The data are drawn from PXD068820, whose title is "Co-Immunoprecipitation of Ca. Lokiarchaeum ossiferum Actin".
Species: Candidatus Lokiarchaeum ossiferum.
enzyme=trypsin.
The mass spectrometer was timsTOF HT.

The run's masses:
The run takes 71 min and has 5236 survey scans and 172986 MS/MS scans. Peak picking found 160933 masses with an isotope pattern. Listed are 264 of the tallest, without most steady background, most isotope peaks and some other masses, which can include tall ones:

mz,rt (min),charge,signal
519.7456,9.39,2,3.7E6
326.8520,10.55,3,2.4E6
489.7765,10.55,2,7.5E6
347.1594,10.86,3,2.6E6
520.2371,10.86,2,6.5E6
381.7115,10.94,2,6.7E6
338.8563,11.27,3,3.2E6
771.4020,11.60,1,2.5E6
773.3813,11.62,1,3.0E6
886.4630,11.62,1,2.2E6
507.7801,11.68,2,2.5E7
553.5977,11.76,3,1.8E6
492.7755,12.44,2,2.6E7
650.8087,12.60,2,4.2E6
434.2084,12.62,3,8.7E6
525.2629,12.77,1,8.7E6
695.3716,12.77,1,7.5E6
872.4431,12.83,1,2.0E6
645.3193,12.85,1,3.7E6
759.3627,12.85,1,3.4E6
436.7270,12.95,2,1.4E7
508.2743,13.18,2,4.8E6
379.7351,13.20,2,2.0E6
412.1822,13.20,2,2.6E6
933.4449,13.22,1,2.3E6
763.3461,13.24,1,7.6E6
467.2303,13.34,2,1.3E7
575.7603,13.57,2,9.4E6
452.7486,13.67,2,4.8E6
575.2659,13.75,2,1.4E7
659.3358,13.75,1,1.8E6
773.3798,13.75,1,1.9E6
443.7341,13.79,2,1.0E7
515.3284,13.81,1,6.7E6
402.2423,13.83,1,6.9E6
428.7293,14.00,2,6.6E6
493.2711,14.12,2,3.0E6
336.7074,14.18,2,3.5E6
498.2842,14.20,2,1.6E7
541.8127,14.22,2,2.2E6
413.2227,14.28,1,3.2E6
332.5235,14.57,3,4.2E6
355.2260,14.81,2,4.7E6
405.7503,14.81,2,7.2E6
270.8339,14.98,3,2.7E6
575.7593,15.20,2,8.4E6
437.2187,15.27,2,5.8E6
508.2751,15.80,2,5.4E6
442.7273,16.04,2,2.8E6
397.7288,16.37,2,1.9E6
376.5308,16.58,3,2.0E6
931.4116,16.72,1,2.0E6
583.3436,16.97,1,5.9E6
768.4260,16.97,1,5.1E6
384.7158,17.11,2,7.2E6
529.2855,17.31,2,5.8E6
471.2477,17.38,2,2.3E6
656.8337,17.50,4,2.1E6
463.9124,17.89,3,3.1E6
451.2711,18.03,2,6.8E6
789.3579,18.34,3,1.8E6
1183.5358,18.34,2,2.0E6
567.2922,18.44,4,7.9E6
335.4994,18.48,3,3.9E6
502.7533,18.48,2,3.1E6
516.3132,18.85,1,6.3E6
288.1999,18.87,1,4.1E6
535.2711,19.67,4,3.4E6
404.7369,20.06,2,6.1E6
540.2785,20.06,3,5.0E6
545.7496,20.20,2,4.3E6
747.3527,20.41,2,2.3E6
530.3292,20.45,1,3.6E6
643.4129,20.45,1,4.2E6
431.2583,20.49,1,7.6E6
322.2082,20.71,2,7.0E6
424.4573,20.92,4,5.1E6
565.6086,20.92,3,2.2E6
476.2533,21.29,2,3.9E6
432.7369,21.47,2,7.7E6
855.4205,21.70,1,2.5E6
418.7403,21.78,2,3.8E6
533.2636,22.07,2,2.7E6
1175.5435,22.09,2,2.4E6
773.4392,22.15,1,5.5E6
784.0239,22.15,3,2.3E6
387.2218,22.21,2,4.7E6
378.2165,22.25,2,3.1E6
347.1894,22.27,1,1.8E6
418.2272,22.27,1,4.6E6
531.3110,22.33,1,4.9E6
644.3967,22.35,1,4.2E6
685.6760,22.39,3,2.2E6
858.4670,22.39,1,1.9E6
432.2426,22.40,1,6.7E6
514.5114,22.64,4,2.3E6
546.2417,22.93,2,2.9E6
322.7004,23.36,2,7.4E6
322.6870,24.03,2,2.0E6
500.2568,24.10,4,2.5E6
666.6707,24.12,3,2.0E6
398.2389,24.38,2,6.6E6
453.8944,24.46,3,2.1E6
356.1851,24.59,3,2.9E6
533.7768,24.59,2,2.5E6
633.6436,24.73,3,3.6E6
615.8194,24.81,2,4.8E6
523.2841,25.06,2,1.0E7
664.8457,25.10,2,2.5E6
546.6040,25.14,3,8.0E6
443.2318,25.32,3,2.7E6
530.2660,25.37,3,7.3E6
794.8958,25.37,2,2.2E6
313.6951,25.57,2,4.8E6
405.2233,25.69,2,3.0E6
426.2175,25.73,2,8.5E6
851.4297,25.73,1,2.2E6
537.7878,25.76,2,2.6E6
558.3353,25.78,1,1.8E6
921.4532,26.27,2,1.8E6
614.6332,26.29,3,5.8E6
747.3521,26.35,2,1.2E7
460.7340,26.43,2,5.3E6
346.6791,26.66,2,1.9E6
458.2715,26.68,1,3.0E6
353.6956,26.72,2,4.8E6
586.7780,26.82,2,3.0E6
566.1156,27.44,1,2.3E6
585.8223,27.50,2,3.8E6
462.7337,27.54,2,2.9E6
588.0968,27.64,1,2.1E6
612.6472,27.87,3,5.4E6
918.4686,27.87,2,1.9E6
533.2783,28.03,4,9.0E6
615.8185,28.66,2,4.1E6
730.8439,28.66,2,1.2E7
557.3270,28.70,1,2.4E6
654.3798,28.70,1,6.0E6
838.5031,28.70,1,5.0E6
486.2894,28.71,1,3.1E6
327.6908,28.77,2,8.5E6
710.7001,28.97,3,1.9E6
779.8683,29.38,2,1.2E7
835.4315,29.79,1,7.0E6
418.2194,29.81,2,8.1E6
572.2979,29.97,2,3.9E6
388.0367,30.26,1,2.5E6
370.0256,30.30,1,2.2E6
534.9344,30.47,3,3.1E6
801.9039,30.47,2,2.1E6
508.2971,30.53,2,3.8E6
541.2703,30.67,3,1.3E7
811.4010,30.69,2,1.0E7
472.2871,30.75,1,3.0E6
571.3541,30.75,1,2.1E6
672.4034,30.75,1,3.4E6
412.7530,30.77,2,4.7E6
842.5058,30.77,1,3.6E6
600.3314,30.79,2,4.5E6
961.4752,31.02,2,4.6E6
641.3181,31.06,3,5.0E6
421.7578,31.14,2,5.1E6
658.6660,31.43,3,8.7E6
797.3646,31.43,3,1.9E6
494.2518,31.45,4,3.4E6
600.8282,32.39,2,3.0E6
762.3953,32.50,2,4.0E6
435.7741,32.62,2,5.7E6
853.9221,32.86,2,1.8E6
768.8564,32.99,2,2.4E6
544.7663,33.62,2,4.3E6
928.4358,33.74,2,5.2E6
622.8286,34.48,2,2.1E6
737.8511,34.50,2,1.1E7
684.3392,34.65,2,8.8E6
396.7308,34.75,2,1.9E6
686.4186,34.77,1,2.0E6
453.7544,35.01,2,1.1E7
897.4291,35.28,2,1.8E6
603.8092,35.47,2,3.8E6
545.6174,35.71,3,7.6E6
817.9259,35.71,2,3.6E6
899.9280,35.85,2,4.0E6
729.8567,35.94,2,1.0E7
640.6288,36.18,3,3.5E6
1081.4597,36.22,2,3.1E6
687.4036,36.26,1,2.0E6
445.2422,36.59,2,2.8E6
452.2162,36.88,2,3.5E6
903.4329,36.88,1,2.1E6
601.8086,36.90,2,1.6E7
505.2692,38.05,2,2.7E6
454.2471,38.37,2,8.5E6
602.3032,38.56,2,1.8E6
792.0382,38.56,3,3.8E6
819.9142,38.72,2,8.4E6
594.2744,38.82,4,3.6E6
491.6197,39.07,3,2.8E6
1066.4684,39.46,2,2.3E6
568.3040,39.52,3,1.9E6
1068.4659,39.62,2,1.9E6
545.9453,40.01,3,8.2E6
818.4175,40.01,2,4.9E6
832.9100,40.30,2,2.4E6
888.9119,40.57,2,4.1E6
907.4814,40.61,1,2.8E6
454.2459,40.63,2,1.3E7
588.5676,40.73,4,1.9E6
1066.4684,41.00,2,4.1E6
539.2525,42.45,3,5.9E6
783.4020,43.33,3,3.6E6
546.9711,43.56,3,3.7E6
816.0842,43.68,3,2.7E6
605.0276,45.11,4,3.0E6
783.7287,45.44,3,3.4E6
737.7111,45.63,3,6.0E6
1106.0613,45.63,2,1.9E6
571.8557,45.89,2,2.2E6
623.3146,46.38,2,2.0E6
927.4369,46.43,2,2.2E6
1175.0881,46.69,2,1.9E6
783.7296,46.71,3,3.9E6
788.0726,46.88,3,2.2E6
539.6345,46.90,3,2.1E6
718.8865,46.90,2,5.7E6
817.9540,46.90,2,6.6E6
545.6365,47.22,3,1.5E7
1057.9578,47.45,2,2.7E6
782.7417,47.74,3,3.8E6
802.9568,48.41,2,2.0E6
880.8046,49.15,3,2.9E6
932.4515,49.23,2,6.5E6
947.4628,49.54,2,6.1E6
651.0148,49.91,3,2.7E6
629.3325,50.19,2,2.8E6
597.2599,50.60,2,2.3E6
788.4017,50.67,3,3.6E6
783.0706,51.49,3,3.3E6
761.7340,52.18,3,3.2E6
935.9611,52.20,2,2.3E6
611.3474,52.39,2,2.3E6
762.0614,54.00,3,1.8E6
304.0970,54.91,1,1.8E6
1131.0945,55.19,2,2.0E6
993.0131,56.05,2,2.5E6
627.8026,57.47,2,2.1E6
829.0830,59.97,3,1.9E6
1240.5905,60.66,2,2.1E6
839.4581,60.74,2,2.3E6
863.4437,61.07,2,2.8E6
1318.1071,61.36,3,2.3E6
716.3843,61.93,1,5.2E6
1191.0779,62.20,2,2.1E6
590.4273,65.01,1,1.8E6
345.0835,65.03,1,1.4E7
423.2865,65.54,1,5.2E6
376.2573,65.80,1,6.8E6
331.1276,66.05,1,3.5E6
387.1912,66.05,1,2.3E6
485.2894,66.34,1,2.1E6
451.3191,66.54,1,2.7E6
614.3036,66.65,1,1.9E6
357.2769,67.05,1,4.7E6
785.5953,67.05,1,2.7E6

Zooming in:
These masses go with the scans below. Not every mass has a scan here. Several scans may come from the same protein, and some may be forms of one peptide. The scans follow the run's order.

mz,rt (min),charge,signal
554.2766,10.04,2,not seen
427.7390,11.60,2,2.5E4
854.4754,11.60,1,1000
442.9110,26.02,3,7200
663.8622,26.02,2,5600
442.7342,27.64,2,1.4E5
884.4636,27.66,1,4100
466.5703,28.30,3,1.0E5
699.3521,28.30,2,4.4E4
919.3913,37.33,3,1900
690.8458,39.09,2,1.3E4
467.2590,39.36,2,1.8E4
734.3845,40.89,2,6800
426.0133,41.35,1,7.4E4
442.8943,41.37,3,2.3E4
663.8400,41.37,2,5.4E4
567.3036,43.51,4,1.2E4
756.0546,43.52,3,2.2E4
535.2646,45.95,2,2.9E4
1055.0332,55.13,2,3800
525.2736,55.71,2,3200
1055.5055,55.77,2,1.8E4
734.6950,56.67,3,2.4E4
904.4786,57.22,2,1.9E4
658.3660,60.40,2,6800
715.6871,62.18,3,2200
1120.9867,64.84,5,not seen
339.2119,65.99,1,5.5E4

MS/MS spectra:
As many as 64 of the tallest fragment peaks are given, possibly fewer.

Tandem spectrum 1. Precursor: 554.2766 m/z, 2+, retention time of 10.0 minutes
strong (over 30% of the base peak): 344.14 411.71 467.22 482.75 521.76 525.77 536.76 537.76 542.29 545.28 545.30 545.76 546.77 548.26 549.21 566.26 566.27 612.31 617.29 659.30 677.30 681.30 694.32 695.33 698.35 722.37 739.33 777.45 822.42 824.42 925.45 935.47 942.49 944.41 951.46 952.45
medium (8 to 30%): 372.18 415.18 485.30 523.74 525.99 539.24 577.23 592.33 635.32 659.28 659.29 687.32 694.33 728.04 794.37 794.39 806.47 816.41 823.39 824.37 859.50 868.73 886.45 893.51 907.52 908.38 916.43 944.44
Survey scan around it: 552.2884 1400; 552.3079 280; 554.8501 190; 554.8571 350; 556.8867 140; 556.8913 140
Fragment annotation:
566.26	y5
694.32	y6
822.42	y7
411.71	y7^2
951.46	y8
525.77	y9^2
542.29	b5
372.18	b7^2
548.26	y5-H2O
677.30	y6-NH3
467.22	y8-H2O^2
944.41	b9-NH3
545.28	precursor-H2O^2
545.76	precursor-NH3^2
Assignment: GVEKQNSSMK
Assignment confidence: 0.85
Protein: GTP cyclohydrolase 1 (folE, A0ABY6HWY0)

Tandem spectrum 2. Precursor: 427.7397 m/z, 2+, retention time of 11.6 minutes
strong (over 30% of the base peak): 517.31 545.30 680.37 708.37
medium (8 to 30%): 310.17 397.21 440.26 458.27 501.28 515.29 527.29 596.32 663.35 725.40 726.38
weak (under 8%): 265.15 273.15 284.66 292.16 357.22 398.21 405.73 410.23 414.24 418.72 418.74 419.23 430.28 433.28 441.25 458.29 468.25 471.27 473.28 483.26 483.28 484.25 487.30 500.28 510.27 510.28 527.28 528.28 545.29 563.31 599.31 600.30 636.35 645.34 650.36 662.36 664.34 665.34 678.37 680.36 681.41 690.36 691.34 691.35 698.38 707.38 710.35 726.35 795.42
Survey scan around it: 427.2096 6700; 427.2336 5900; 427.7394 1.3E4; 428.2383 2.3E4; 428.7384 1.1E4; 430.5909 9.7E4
Fragment annotation:
310.17	y2
397.21	y3
599.31	y5
698.38	y6
357.22	b3
458.27	b4
545.30	b5
708.37	b6
680.36	y6-H2O
440.26	b4-H2O
441.25	b4-NH3
527.29	b5-H2O
528.28	b5-NH3
690.36	b6-H2O
691.34	b6-NH3
430.28	a4
517.31	a5
680.37	a6
418.74	precursor-H2O^2
419.23	precursor-NH3^2
Assignment: RVTTSYK
Assignment confidence: 0.99
Protein: GTP cyclohydrolase 1 (folE, A0ABY6HWY0)

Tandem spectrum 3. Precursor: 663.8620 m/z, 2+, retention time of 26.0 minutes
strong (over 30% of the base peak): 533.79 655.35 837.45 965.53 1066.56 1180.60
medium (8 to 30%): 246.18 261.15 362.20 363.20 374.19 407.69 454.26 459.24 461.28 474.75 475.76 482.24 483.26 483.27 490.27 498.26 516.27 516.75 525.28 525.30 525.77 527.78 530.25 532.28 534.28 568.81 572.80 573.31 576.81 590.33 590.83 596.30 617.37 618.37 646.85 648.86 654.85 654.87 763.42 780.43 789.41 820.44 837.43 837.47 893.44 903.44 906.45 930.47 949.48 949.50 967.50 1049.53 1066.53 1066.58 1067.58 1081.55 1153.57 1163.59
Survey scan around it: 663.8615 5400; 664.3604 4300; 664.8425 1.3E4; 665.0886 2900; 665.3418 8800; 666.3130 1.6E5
Fragment annotation:
246.18	y2
461.28	y4
617.37	y5
780.43	y6
837.45	y7
965.53	y8
483.26	y8^2
1066.56	y9
533.79	y9^2
590.33	y10^2
490.27	b4
1081.55	b9
1180.60	b10
763.42	y6-NH3
820.44	y7-NH3
474.75	y8-NH3^2
1049.53	y9-NH3
530.25	b5-NH3
532.28	b9-H2O^2
1163.59	b10-NH3
654.85	precursor-H2O^2
655.35	precursor-NH3^2
Assignment: FLTQGYRQSVK
Assignment confidence: 0.99
Protein: GTP cyclohydrolase 1 (folE, A0ABY6HWY0)

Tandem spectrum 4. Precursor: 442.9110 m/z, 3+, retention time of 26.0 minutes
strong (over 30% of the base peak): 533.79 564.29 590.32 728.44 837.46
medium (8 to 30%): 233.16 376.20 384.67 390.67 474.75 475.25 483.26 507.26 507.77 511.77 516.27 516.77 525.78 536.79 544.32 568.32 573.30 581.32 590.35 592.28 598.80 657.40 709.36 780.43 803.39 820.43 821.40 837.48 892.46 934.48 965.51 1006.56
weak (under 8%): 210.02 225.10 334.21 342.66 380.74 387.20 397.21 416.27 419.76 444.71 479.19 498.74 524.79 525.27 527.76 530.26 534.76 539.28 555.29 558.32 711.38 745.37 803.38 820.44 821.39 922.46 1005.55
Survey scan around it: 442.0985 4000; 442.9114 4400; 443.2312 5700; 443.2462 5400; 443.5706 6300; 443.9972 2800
Same neutral mass as scan 3, in a different charge state and at about the same time. Shared peaks include that scan's y6, y7, y8, y8^2, y9^2 and y10^2.
Fragment annotation:
780.43	y6
837.46	y7
965.51	y8
483.26	y8^2
533.79	y9^2
590.32	y10^2
820.43	y7-NH3
474.75	y8-NH3^2
524.79	y9-H2O^2
525.27	y9-NH3^2
581.32	y10-H2O^2
530.26	b5-NH3
233.16	a2
334.21	a3
525.78	y9-NH3^2 isotope
Assignment: FLTQGYRQSVK
Assignment confidence: 0.99
Protein: GTP cyclohydrolase 1 (folE, A0ABY6HWY0)

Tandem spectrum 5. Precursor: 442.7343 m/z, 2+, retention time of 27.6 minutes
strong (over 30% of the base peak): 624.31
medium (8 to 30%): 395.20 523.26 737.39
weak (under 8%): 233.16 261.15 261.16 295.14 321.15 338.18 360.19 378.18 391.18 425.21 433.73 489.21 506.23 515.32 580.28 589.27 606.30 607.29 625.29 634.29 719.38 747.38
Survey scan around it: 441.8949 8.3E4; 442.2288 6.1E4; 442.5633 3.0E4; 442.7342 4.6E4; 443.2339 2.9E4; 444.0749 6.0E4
Against scan 3, this peptide measures about 442.26 Da lighter. Shifted by that mass: scan 3's y6 to 338.18 (y2 here), y7 to 395.20 (y3 here), y8 to 523.26 (y4 here), y9 to 624.31 (y5 here).
Fragment annotation:
338.18	y2
395.20	y3
523.26	y4
624.31	y5
737.39	y6
261.16	b2
321.15	y2-NH3
378.18	y3-NH3
506.23	y4-NH3
606.30	y5-H2O
607.29	y5-NH3
719.38	y6-H2O
360.19	y6-H2O^2
233.16	a2
433.73	precursor-H2O^2
Assignment: FLTQGYR
Assignment confidence: 0.99
Protein: GTP cyclohydrolase 1 (folE, A0ABY6HWY0)

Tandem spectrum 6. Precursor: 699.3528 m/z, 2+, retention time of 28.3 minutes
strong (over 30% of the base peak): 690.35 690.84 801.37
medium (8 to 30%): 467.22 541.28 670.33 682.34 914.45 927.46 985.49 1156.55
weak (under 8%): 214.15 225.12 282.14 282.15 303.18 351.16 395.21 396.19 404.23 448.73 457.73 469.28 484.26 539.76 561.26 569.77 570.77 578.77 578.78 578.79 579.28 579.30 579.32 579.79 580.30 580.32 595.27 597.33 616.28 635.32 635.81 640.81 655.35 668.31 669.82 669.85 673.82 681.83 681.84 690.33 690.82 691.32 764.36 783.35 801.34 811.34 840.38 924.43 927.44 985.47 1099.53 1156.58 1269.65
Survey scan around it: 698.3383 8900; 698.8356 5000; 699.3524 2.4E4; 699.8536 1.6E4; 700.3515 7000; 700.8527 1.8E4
Fragment annotation:
303.18	y3
404.23	y4
541.28	y5
670.33	y6
801.37	y7
914.45	y8
457.73	y8^2
985.49	y9
1099.53	y10
1156.55	y11
578.78	y11^2
1269.65	y12
635.32	y12^2
484.26	b5
597.33	b6
783.35	y7-H2O
448.73	y8-H2O^2
569.77	y11-H2O^2
225.12	b2-NH3
282.15	b3-NH3
395.21	b4-H2O
396.19	b4-NH3
467.22	b5-NH3
579.32	b6-H2O
580.30	b6-NH3
840.38	b8-NH3
539.76	b10-NH3^2
690.35	precursor-H2O^2
690.84	precursor-NH3^2
Assignment: QIGNAIMEHTGAR
Assignment confidence: 0.99
Protein: GTP cyclohydrolase 1 (folE, A0ABY6HWY0)

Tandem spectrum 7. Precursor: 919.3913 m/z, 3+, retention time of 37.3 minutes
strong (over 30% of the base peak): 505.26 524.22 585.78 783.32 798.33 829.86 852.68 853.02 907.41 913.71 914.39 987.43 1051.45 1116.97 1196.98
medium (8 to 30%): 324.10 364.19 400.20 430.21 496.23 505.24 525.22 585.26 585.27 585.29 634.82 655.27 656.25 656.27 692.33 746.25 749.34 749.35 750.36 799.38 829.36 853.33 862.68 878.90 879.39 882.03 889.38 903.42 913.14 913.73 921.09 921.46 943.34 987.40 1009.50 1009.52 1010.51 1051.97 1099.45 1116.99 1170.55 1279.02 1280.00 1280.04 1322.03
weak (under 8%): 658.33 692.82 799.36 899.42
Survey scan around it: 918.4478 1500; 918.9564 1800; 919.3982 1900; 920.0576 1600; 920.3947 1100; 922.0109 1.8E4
Fragment annotation:
799.38	y7
400.20	y7^2
1009.52	y9
505.26	y9^2
585.27	y10^2
634.82	y11^2
692.33	y12^2
749.35	y13^2
829.36	y14^2
878.90	y15^2
907.41	y16^2
987.43	y17^2
1051.45	y18^2
1116.97	y19^2
1196.98	y20^2
798.33	y20^3
852.68	y21^3
1322.03	y22^2
364.19	b3
524.22	b4
783.32	b6
943.34	b7
1099.45	b9
913.71	precursor-NH3^3
829.86	y14^2 isotope
853.02	y21^3 isotope
879.39	y15^2 isotope
Assignment: LSYC(+57.02)MQC(+57.02)GVC(+57.02)NDVC(+57.02)PISQQHGSR
Assignment confidence: 0.99
Protein: H(2):CoB-CoM heterodisulfide,ferredoxin reductase subunit C (NEF87_001641, A0ABY6HPB4)

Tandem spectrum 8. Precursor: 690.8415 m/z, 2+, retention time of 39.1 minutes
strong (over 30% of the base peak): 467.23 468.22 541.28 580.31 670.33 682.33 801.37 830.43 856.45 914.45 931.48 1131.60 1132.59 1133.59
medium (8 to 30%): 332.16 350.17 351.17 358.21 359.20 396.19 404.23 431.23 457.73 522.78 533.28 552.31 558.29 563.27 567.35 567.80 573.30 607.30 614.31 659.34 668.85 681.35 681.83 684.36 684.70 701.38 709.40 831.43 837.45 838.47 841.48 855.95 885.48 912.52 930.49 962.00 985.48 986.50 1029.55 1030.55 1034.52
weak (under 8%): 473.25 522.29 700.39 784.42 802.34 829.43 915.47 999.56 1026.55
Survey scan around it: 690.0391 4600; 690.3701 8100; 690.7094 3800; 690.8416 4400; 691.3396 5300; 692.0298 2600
Against scan 6, this peptide measures about 17.02 Da lighter. The peaks in common include that scan's y4, y5, y6, y7, y8, y8^2 and y9. Moved by the same mass: that scan's b5 to 467.23, b6 to 580.31.
Fragment annotation:
404.23	y4
541.28	y5
670.33	y6
801.37	y7
914.45	y8
457.73	y8^2
985.48	y9
396.19	b4
467.23	b5
580.31	b6
563.27	b6-NH3
552.31	a6
681.83	precursor-H2O^2
682.33	precursor-NH3^2
Assignment: (-17.03)-QIGNAIMEHTGAR
Assignment confidence: 0.99
Protein: GTP cyclohydrolase 1 (folE, A0ABY6HWY0)

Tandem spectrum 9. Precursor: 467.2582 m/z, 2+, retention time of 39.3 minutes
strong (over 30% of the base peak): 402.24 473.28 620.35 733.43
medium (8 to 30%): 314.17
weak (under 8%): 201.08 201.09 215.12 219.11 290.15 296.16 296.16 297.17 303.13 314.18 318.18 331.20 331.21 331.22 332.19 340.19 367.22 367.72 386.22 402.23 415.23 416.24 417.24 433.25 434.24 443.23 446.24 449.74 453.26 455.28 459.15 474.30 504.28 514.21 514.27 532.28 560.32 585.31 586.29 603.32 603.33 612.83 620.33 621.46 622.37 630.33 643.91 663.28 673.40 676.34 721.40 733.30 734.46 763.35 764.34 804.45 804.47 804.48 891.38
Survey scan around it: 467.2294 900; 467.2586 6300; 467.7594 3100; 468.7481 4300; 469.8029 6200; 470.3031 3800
Fragment annotation:
331.21	y3
402.24	y4
473.28	y5
620.35	y6
733.43	y7
367.22	y7^2
804.47	y8
201.09	b2
314.17	b3
532.28	b5
603.32	b6
215.12	y2-NH3
314.18	y3-NH3
603.33	y6-NH3
296.16	b3-H2O
443.23	b4-H2O
514.27	b5-H2O
585.31	b6-H2O
504.28	a5
332.19	internal ALF
Assignment: EALFAAVGR
Assignment confidence: 0.99
Protein: H(2):CoB-CoM heterodisulfide,ferredoxin reductase subunit C (NEF87_001641, A0ABY6HPB4)

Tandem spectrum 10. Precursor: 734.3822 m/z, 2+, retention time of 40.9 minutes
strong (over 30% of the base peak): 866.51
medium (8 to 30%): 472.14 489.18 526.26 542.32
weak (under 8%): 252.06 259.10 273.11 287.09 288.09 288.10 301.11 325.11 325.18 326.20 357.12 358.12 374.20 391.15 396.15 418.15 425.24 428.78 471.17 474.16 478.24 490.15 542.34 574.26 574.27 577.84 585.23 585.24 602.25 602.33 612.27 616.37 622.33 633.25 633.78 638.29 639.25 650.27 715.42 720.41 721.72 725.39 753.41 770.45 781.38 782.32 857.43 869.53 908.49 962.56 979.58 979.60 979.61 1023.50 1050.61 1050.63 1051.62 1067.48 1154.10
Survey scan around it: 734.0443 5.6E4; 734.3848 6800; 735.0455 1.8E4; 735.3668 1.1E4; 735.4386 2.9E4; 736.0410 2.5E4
Fragment annotation:
542.32	y5
866.51	y8
979.60	y9
1050.63	y10
287.09	b3
418.15	b4
489.18	b5
602.25	b6
1023.50	b10
425.24	y8-NH3^2
962.56	y9-NH3
471.17	b5-H2O
472.14	b5-NH3
585.23	b6-NH3
259.10	a3
574.27	a6
725.39	precursor-H2O^2
1051.62	y10 isotope
Assignment: DNGMAIPVQPAINK
Assignment confidence: 0.90
Protein: H(2):CoB-CoM heterodisulfide,ferredoxin reductase subunit C (NEF87_001641, A0ABY6HPB4)

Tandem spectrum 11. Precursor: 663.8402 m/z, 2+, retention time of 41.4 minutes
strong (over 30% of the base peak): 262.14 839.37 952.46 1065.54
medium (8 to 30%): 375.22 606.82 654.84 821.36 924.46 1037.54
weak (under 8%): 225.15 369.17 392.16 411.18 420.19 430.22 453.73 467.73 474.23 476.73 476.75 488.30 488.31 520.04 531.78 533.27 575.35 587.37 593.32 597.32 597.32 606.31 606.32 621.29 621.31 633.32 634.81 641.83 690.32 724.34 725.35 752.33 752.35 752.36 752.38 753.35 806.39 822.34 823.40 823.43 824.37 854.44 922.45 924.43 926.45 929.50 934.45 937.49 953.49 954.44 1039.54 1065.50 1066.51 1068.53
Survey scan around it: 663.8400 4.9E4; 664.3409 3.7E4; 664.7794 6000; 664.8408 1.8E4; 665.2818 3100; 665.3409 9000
Fragment annotation:
262.14	y2
375.22	y3
488.31	y4
575.35	y5
474.23	b4
621.31	b5
752.35	b6
839.37	b7
420.19	b7^2
952.46	b8
476.73	b8^2
1065.54	b9
533.27	b9^2
597.32	b10^2
821.36	b7-H2O
822.34	b7-NH3
411.18	b7-H2O^2
934.45	b8-H2O
467.73	b8-H2O^2
724.34	a6
924.46	a8
1037.54	a9
654.84	precursor-H2O^2
Assignment: TRSEFMSLIKD
Assignment confidence: 0.99
Protein: GTP cyclohydrolase 1 (folE, A0ABY6HWY0)

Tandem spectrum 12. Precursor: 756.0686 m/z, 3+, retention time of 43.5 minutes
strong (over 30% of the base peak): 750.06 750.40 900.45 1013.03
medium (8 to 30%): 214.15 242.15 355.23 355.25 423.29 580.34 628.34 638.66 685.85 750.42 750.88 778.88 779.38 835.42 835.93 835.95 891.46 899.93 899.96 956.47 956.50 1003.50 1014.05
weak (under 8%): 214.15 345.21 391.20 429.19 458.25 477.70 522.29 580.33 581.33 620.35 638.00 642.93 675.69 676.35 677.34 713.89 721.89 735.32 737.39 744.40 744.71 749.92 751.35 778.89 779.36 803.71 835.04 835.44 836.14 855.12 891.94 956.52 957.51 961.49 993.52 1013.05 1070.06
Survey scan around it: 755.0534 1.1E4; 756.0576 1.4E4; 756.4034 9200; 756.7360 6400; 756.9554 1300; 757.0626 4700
Fragment annotation:
345.21	y3
522.29	y9^2
628.34	y11^2
685.85	y12^2
778.88	y14^2
835.42	y15^2
899.93	y16^2
956.50	y17^2
1013.03	y18^2
242.15	b2
355.23	b3
961.49	b17^2
677.34	y12-NH3^2
580.33	b5-NH3
993.52	b9-H2O
1003.50	b18-NH3^2
214.15	a2
750.06	precursor-H2O^3
750.40	precursor-NH3^3
429.19	internal ELGE
779.38	y14^2 isotope
Assignment: QLLIELGEDPDREGLKDTPK
Assignment confidence: 0.90
Protein: GTP cyclohydrolase 1 (folE, A0ABY6HWY0)

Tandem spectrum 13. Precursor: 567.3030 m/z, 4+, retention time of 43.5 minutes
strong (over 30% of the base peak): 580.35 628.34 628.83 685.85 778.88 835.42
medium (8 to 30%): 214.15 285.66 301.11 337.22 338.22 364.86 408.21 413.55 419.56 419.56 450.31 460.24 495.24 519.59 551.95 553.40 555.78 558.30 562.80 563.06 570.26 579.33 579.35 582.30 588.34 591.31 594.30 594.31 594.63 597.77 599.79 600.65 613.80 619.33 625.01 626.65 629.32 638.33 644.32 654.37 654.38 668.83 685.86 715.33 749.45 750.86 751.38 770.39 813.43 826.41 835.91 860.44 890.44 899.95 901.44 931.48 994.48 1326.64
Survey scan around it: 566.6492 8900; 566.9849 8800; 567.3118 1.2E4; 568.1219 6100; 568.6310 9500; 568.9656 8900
Same neutral mass as scan 12, at another charge and at about the same time. The peaks in common include that scan's y11^2, y12^2, y14^2, y15^2 and y16^2.
Fragment annotation:
460.24	y4
628.34	y11^2
685.85	y12^2
778.88	y14^2
519.59	y14^3
835.42	y15^2
899.95	y16^2
619.33	y11-H2O^2
826.41	y15-H2O^2
337.22	b3-H2O
450.31	b4-H2O
579.35	b5-H2O
749.45	b7-H2O
214.15	a2
562.80	precursor-H2O^4
563.06	precursor-NH3^4
Assignment: QLLIELGEDPDREGLKDTPK
Assignment confidence: 0.90
Protein: GTP cyclohydrolase 1 (folE, A0ABY6HWY0)

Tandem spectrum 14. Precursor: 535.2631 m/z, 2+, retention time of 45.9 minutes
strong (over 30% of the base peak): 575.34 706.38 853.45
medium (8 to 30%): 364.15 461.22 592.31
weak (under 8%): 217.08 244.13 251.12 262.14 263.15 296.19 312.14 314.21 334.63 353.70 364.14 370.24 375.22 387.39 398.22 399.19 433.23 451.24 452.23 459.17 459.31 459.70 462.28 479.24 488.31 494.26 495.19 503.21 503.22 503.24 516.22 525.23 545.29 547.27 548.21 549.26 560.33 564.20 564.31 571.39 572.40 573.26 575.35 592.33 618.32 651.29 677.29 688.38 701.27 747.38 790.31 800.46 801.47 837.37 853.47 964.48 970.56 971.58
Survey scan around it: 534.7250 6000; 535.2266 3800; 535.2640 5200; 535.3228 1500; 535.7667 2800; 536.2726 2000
Against scan 11, this peptide measures about 257.15 Da lighter. Recurring here: scan 11's y2, y3, y4 and y5. Shifted by that mass: scan 11's b4 to 217.08 (b2 here), b5 to 364.15 (b3 here), b6 to 495.19 (b4 here).
Fragment annotation:
262.14	y2
375.22	y3
488.31	y4
575.34	y5
706.38	y6
853.45	y7
217.08	b2
364.15	b3
495.19	b4
244.13	y2-H2O
688.38	y6-H2O
964.48	y8-H2O
564.20	b5-H2O
677.29	b6-H2O
479.24	internal FMSL
Assignment: SEFMSLIKD
Assignment confidence: 0.99
Protein: GTP cyclohydrolase 1 (folE, A0ABY6HWY0)

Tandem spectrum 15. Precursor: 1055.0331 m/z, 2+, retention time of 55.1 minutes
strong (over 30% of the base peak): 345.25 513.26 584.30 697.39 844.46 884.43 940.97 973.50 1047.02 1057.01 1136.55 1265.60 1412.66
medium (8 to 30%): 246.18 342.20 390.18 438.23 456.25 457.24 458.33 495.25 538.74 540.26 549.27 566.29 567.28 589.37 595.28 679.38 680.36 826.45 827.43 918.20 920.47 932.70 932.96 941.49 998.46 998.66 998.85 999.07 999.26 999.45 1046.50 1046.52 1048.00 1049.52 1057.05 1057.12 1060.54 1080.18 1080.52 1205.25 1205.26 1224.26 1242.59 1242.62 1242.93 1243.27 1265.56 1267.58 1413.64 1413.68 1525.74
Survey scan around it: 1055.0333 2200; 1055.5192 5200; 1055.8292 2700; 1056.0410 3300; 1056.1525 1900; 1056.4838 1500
Fragment annotation:
246.18	y2
345.25	y3
458.33	y4
589.37	y5
920.47	y8
1049.52	y9
1136.55	y10
1265.60	y11
1412.66	y12
1525.74	y13
884.43	y16^2
940.97	y17^2
342.20	b3
456.25	b4
513.26	b5
584.30	b6
697.39	b7
844.46	b8
973.50	b9
1060.54	b10
438.23	b4-H2O
495.25	b5-H2O
566.29	b6-H2O
567.28	b6-NH3
679.38	b7-H2O
680.36	b7-NH3
826.45	b8-H2O
827.43	b8-NH3
1046.50	precursor-NH3^2
Assignment: EVINGALFESESDEMIVVK
Assignment confidence: 0.99
Protein: GTP cyclohydrolase 1 (folE, A0ABY6HWY0)

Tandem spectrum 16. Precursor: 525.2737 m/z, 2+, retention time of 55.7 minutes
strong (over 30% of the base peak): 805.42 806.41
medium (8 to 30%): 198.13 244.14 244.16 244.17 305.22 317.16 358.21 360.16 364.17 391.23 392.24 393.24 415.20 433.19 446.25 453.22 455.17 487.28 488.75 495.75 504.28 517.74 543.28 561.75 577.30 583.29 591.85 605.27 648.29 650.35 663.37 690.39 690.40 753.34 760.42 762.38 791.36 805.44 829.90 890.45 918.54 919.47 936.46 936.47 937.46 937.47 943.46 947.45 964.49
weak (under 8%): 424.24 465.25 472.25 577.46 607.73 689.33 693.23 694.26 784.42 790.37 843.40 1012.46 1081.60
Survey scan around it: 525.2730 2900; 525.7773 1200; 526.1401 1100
Fragment annotation:
244.17	y2
391.23	y3
577.30	y4
690.40	y5
805.42	y6
936.46	y7
360.16	b3
Assignment: LMDIWFPK
Assignment confidence: 0.99
Protein: 2,3-diketo-5-methylthiopentyl-1-phosphate enolase (NEF87_003842, A0ABY6HYZ9)

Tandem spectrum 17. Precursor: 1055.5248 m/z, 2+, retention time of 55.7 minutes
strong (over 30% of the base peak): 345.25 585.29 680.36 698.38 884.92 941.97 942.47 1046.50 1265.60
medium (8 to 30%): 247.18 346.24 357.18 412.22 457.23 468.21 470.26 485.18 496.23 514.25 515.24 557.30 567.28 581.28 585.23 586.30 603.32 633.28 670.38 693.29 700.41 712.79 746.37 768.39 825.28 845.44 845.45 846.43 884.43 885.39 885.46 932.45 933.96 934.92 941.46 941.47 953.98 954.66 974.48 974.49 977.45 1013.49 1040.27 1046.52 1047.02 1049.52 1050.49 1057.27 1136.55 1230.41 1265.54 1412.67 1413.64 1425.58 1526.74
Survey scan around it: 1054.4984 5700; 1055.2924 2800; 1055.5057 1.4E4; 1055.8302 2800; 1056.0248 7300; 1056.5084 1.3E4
Against scan 15, the neutral mass is about 0.98 Da heavier. Recurring here: scan 15's y3, y9, y10, y11 and y12. Shifted by that mass: that scan's b4 to 457.23, b5 to 514.25, b6 to 585.29, b7 to 698.38, b8 to 845.44.
Fragment annotation:
345.25	y3
1049.52	y9
1136.55	y10
1265.60	y11
1412.67	y12
884.92	y16^2
941.47	y17^2
457.23	b4
514.25	b5
585.29	b6
698.38	b7
845.44	b8
974.48	b9
700.41	y6-H2O
932.45	y17-H2O^2
496.23	b5-H2O
567.28	b6-H2O
680.36	b7-H2O
557.30	a6
670.38	a7
1046.52	precursor-H2O^2
1047.02	precursor-NH3^2
357.18	internal IN(+0.98)GA
Assignment: EVIN(+0.98)GALFESESDEMIVVK
Assignment confidence: 0.95
Protein: GTP cyclohydrolase 1 (folE, A0ABY6HWY0)

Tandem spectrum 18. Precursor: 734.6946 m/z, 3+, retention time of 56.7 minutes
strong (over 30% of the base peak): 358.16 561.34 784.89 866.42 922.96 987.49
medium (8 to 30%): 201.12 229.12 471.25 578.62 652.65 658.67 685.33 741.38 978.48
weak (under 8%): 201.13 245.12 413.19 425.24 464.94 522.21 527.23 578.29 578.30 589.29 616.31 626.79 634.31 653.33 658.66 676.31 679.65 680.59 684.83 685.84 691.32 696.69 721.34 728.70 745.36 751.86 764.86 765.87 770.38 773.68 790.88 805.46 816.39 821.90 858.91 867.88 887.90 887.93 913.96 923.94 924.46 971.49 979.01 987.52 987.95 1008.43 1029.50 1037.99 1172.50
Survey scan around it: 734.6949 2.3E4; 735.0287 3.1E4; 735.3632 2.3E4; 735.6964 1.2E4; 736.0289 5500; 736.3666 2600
Fragment annotation:
561.34	y5
805.46	y7
684.83	y11^2
741.38	y12^2
784.89	y13^2
866.42	y14^2
922.96	y15^2
987.49	y16^2
658.66	y16^3
229.12	b2
358.16	b3
471.25	b4
634.31	b5
721.34	b6
676.31	y11-NH3^2
913.96	y15-H2O^2
978.48	y16-H2O^2
616.31	b5-H2O
201.12	a2
728.70	precursor-H2O^3
Assignment: DIELYSLC(+57.02)EHHMLPFIGK
Assignment confidence: 0.90
Protein: GTP cyclohydrolase 1 (folE, A0ABY6HWY0)

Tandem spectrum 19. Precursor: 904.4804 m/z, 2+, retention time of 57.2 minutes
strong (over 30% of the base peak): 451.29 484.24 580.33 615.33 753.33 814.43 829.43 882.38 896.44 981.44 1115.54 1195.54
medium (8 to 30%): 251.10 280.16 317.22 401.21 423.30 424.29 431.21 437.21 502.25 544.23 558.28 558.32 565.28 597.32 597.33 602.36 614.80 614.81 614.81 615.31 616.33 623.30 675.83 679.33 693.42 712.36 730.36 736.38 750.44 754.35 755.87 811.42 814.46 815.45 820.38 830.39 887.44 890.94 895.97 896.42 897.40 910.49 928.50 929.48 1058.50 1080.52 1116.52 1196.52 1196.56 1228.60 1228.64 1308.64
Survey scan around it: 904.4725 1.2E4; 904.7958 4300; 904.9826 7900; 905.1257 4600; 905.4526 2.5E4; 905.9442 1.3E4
Fragment annotation:
317.22	y3
602.36	y5
814.43	y7
929.48	y8
1058.50	y9
1115.54	y10
558.28	y10^2
1228.60	y11
614.81	y11^2
679.33	y12^2
451.29	b4
580.33	b5
693.42	b6
750.44	b7
423.30	a4
895.97	precursor-NH3^2
615.31	y11^2 isotope
Assignment: (-17.03)-QLLIELGEDPDREGLK
Assignment confidence: 0.99
Protein: GTP cyclohydrolase 1 (folE, A0ABY6HWY0)

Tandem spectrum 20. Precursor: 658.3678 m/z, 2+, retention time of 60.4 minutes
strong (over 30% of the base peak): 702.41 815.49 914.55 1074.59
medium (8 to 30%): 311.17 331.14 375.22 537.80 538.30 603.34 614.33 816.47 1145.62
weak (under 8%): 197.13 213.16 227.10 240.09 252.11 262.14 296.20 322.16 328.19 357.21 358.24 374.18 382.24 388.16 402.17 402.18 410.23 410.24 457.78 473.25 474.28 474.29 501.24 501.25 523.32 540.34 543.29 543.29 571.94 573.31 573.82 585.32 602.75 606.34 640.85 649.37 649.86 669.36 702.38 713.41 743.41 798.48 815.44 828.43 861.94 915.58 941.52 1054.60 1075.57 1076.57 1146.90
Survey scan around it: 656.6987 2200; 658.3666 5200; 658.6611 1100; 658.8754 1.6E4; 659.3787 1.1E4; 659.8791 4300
Fragment annotation:
262.14	y2
375.22	y3
474.29	y4
603.34	y5
702.41	y6
815.49	y7
914.55	y8
457.78	y8^2
1074.59	y9
537.80	y9^2
1145.62	y10
573.31	y10^2
402.18	b4
501.25	b5
614.33	b6
713.41	b7
941.52	b9
1054.60	b10
585.32	y5-H2O
649.37	precursor-H2O^2
213.16	internal VI
328.19	internal VEV
538.30	y9^2 isotope
Assignment: GLAC(+57.02)VIVEVIDK
Assignment confidence: 0.99
Protein: 50S ribosomal protein L14e (NEF87_001853, A0ABY6HPX6)

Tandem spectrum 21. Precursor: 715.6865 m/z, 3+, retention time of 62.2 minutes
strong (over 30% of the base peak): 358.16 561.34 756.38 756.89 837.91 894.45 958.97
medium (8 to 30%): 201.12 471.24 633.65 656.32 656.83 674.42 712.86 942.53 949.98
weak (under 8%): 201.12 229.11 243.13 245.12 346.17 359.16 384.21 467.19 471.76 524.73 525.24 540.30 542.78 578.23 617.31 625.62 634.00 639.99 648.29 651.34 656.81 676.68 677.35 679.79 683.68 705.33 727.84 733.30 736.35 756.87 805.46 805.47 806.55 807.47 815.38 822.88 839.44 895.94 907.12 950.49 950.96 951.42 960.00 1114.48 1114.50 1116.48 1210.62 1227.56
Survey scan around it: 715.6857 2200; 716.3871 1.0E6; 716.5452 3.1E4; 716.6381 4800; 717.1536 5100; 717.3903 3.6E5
Relative to scan 18, the neutral mass is about 57.02 Da lighter. Shared peaks include scan 18's b3, b4 and y5. Shifted by that mass, divided by the ion's charge: that scan's y11^2 to 656.32, y12^2 to 712.86, y13^2 to 756.38, y14^2 to 837.91, y15^2 to 894.45.
Fragment annotation:
561.34	y5
674.42	y6
942.53	y8
540.30	y9^2
656.32	y11^2
712.86	y12^2
756.38	y13^2
837.91	y14^2
894.45	y15^2
958.97	y16^2
677.35	y17^3
358.16	b3
471.24	b4
949.98	y16-H2O^2
201.12	a2
656.83	y11^2 isotope
756.89	y13^2 isotope
Assignment: DIELYSLCEHHMLPFIGK
Assignment confidence: 0.99
Protein: GTP cyclohydrolase 1 (folE, A0ABY6HWY0)

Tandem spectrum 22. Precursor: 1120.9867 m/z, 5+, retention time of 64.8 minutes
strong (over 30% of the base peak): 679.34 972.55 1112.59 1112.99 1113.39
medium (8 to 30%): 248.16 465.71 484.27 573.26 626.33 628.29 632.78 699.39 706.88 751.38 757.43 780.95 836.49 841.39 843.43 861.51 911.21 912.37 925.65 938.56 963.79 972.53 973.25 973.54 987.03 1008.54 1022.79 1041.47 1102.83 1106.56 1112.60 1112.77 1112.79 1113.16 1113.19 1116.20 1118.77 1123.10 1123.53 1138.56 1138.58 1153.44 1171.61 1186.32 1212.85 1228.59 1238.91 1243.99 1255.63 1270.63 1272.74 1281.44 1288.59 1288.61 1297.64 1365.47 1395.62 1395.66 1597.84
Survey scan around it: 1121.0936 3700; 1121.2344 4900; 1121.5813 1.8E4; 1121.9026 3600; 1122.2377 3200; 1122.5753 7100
Fragment annotation: nothing assigned
Assignment: no reliable match

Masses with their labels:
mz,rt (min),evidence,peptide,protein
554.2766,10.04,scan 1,GVEKQNSSMK,folE
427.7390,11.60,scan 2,RVTTSYK,folE
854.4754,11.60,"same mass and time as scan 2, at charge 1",RVTTSYK,folE
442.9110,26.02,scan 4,FLTQGYRQSVK,folE
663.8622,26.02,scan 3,FLTQGYRQSVK,folE
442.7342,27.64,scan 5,FLTQGYR,folE
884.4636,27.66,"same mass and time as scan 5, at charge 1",FLTQGYR,folE
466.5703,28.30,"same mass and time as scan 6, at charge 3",QIGNAIMEHTGAR,folE
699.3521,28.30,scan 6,QIGNAIMEHTGAR,folE
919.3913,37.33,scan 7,LSYC(+57.02)MQC(+57.02)GVC(+57.02)NDVC(+57.02)PISQQHGSR,"H(2):CoB-CoM heterodisulfide,ferredoxin reductase subunit C (A0ABY6HPB4)"
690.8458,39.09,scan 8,(-17.03)-QIGNAIMEHTGAR,folE
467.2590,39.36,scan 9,EALFAAVGR,"H(2):CoB-CoM heterodisulfide,ferredoxin reductase subunit C (A0ABY6HPB4)"
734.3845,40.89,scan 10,DNGMAIPVQPAINK,"H(2):CoB-CoM heterodisulfide,ferredoxin reductase subunit C (A0ABY6HPB4)"
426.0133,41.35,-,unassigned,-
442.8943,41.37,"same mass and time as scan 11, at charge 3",TRSEFMSLIKD,folE
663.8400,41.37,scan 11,TRSEFMSLIKD,folE
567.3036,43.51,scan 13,QLLIELGEDPDREGLKDTPK,folE
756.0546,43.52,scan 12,QLLIELGEDPDREGLKDTPK,folE
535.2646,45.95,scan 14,SEFMSLIKD,folE
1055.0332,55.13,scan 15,EVINGALFESESDEMIVVK,folE
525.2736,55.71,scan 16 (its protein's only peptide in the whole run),LMDIWFPK,"2,3-diketo-5-methylthiopentyl-1-phosphate enolase (A0ABY6HYZ9) (rests on one peptide)"
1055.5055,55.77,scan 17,EVIN(+0.98)GALFESESDEMIVVK,folE
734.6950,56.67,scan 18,DIELYSLC(+57.02)EHHMLPFIGK,folE
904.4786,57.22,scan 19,(-17.03)-QLLIELGEDPDREGLK,folE
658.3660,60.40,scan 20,GLAC(+57.02)VIVEVIDK,50S ribosomal protein L14e (A0ABY6HPX6)
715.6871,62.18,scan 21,DIELYSLCEHHMLPFIGK,folE
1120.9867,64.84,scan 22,unassigned,-
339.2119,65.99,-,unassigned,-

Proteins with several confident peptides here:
- Scans 1, 2, 3, 4, 5, 6, 8, 11, 12, 13, 14, 15, 17, 18, 19 and 21: 11 peptides of GTP cyclohydrolase 1 (folE, A0ABY6HWY0). These scans cover residues 7-81, 118-130, 147-156 and 170-180 of its 180 residues.
- Scans 7, 9 and 10: 3 peptides of H(2):CoB-CoM heterodisulfide,ferredoxin reductase subunit C (NEF87_001641, A0ABY6HPB4). These scans cover residues 22-44, 60-68 and 122-135 of its 174 residues.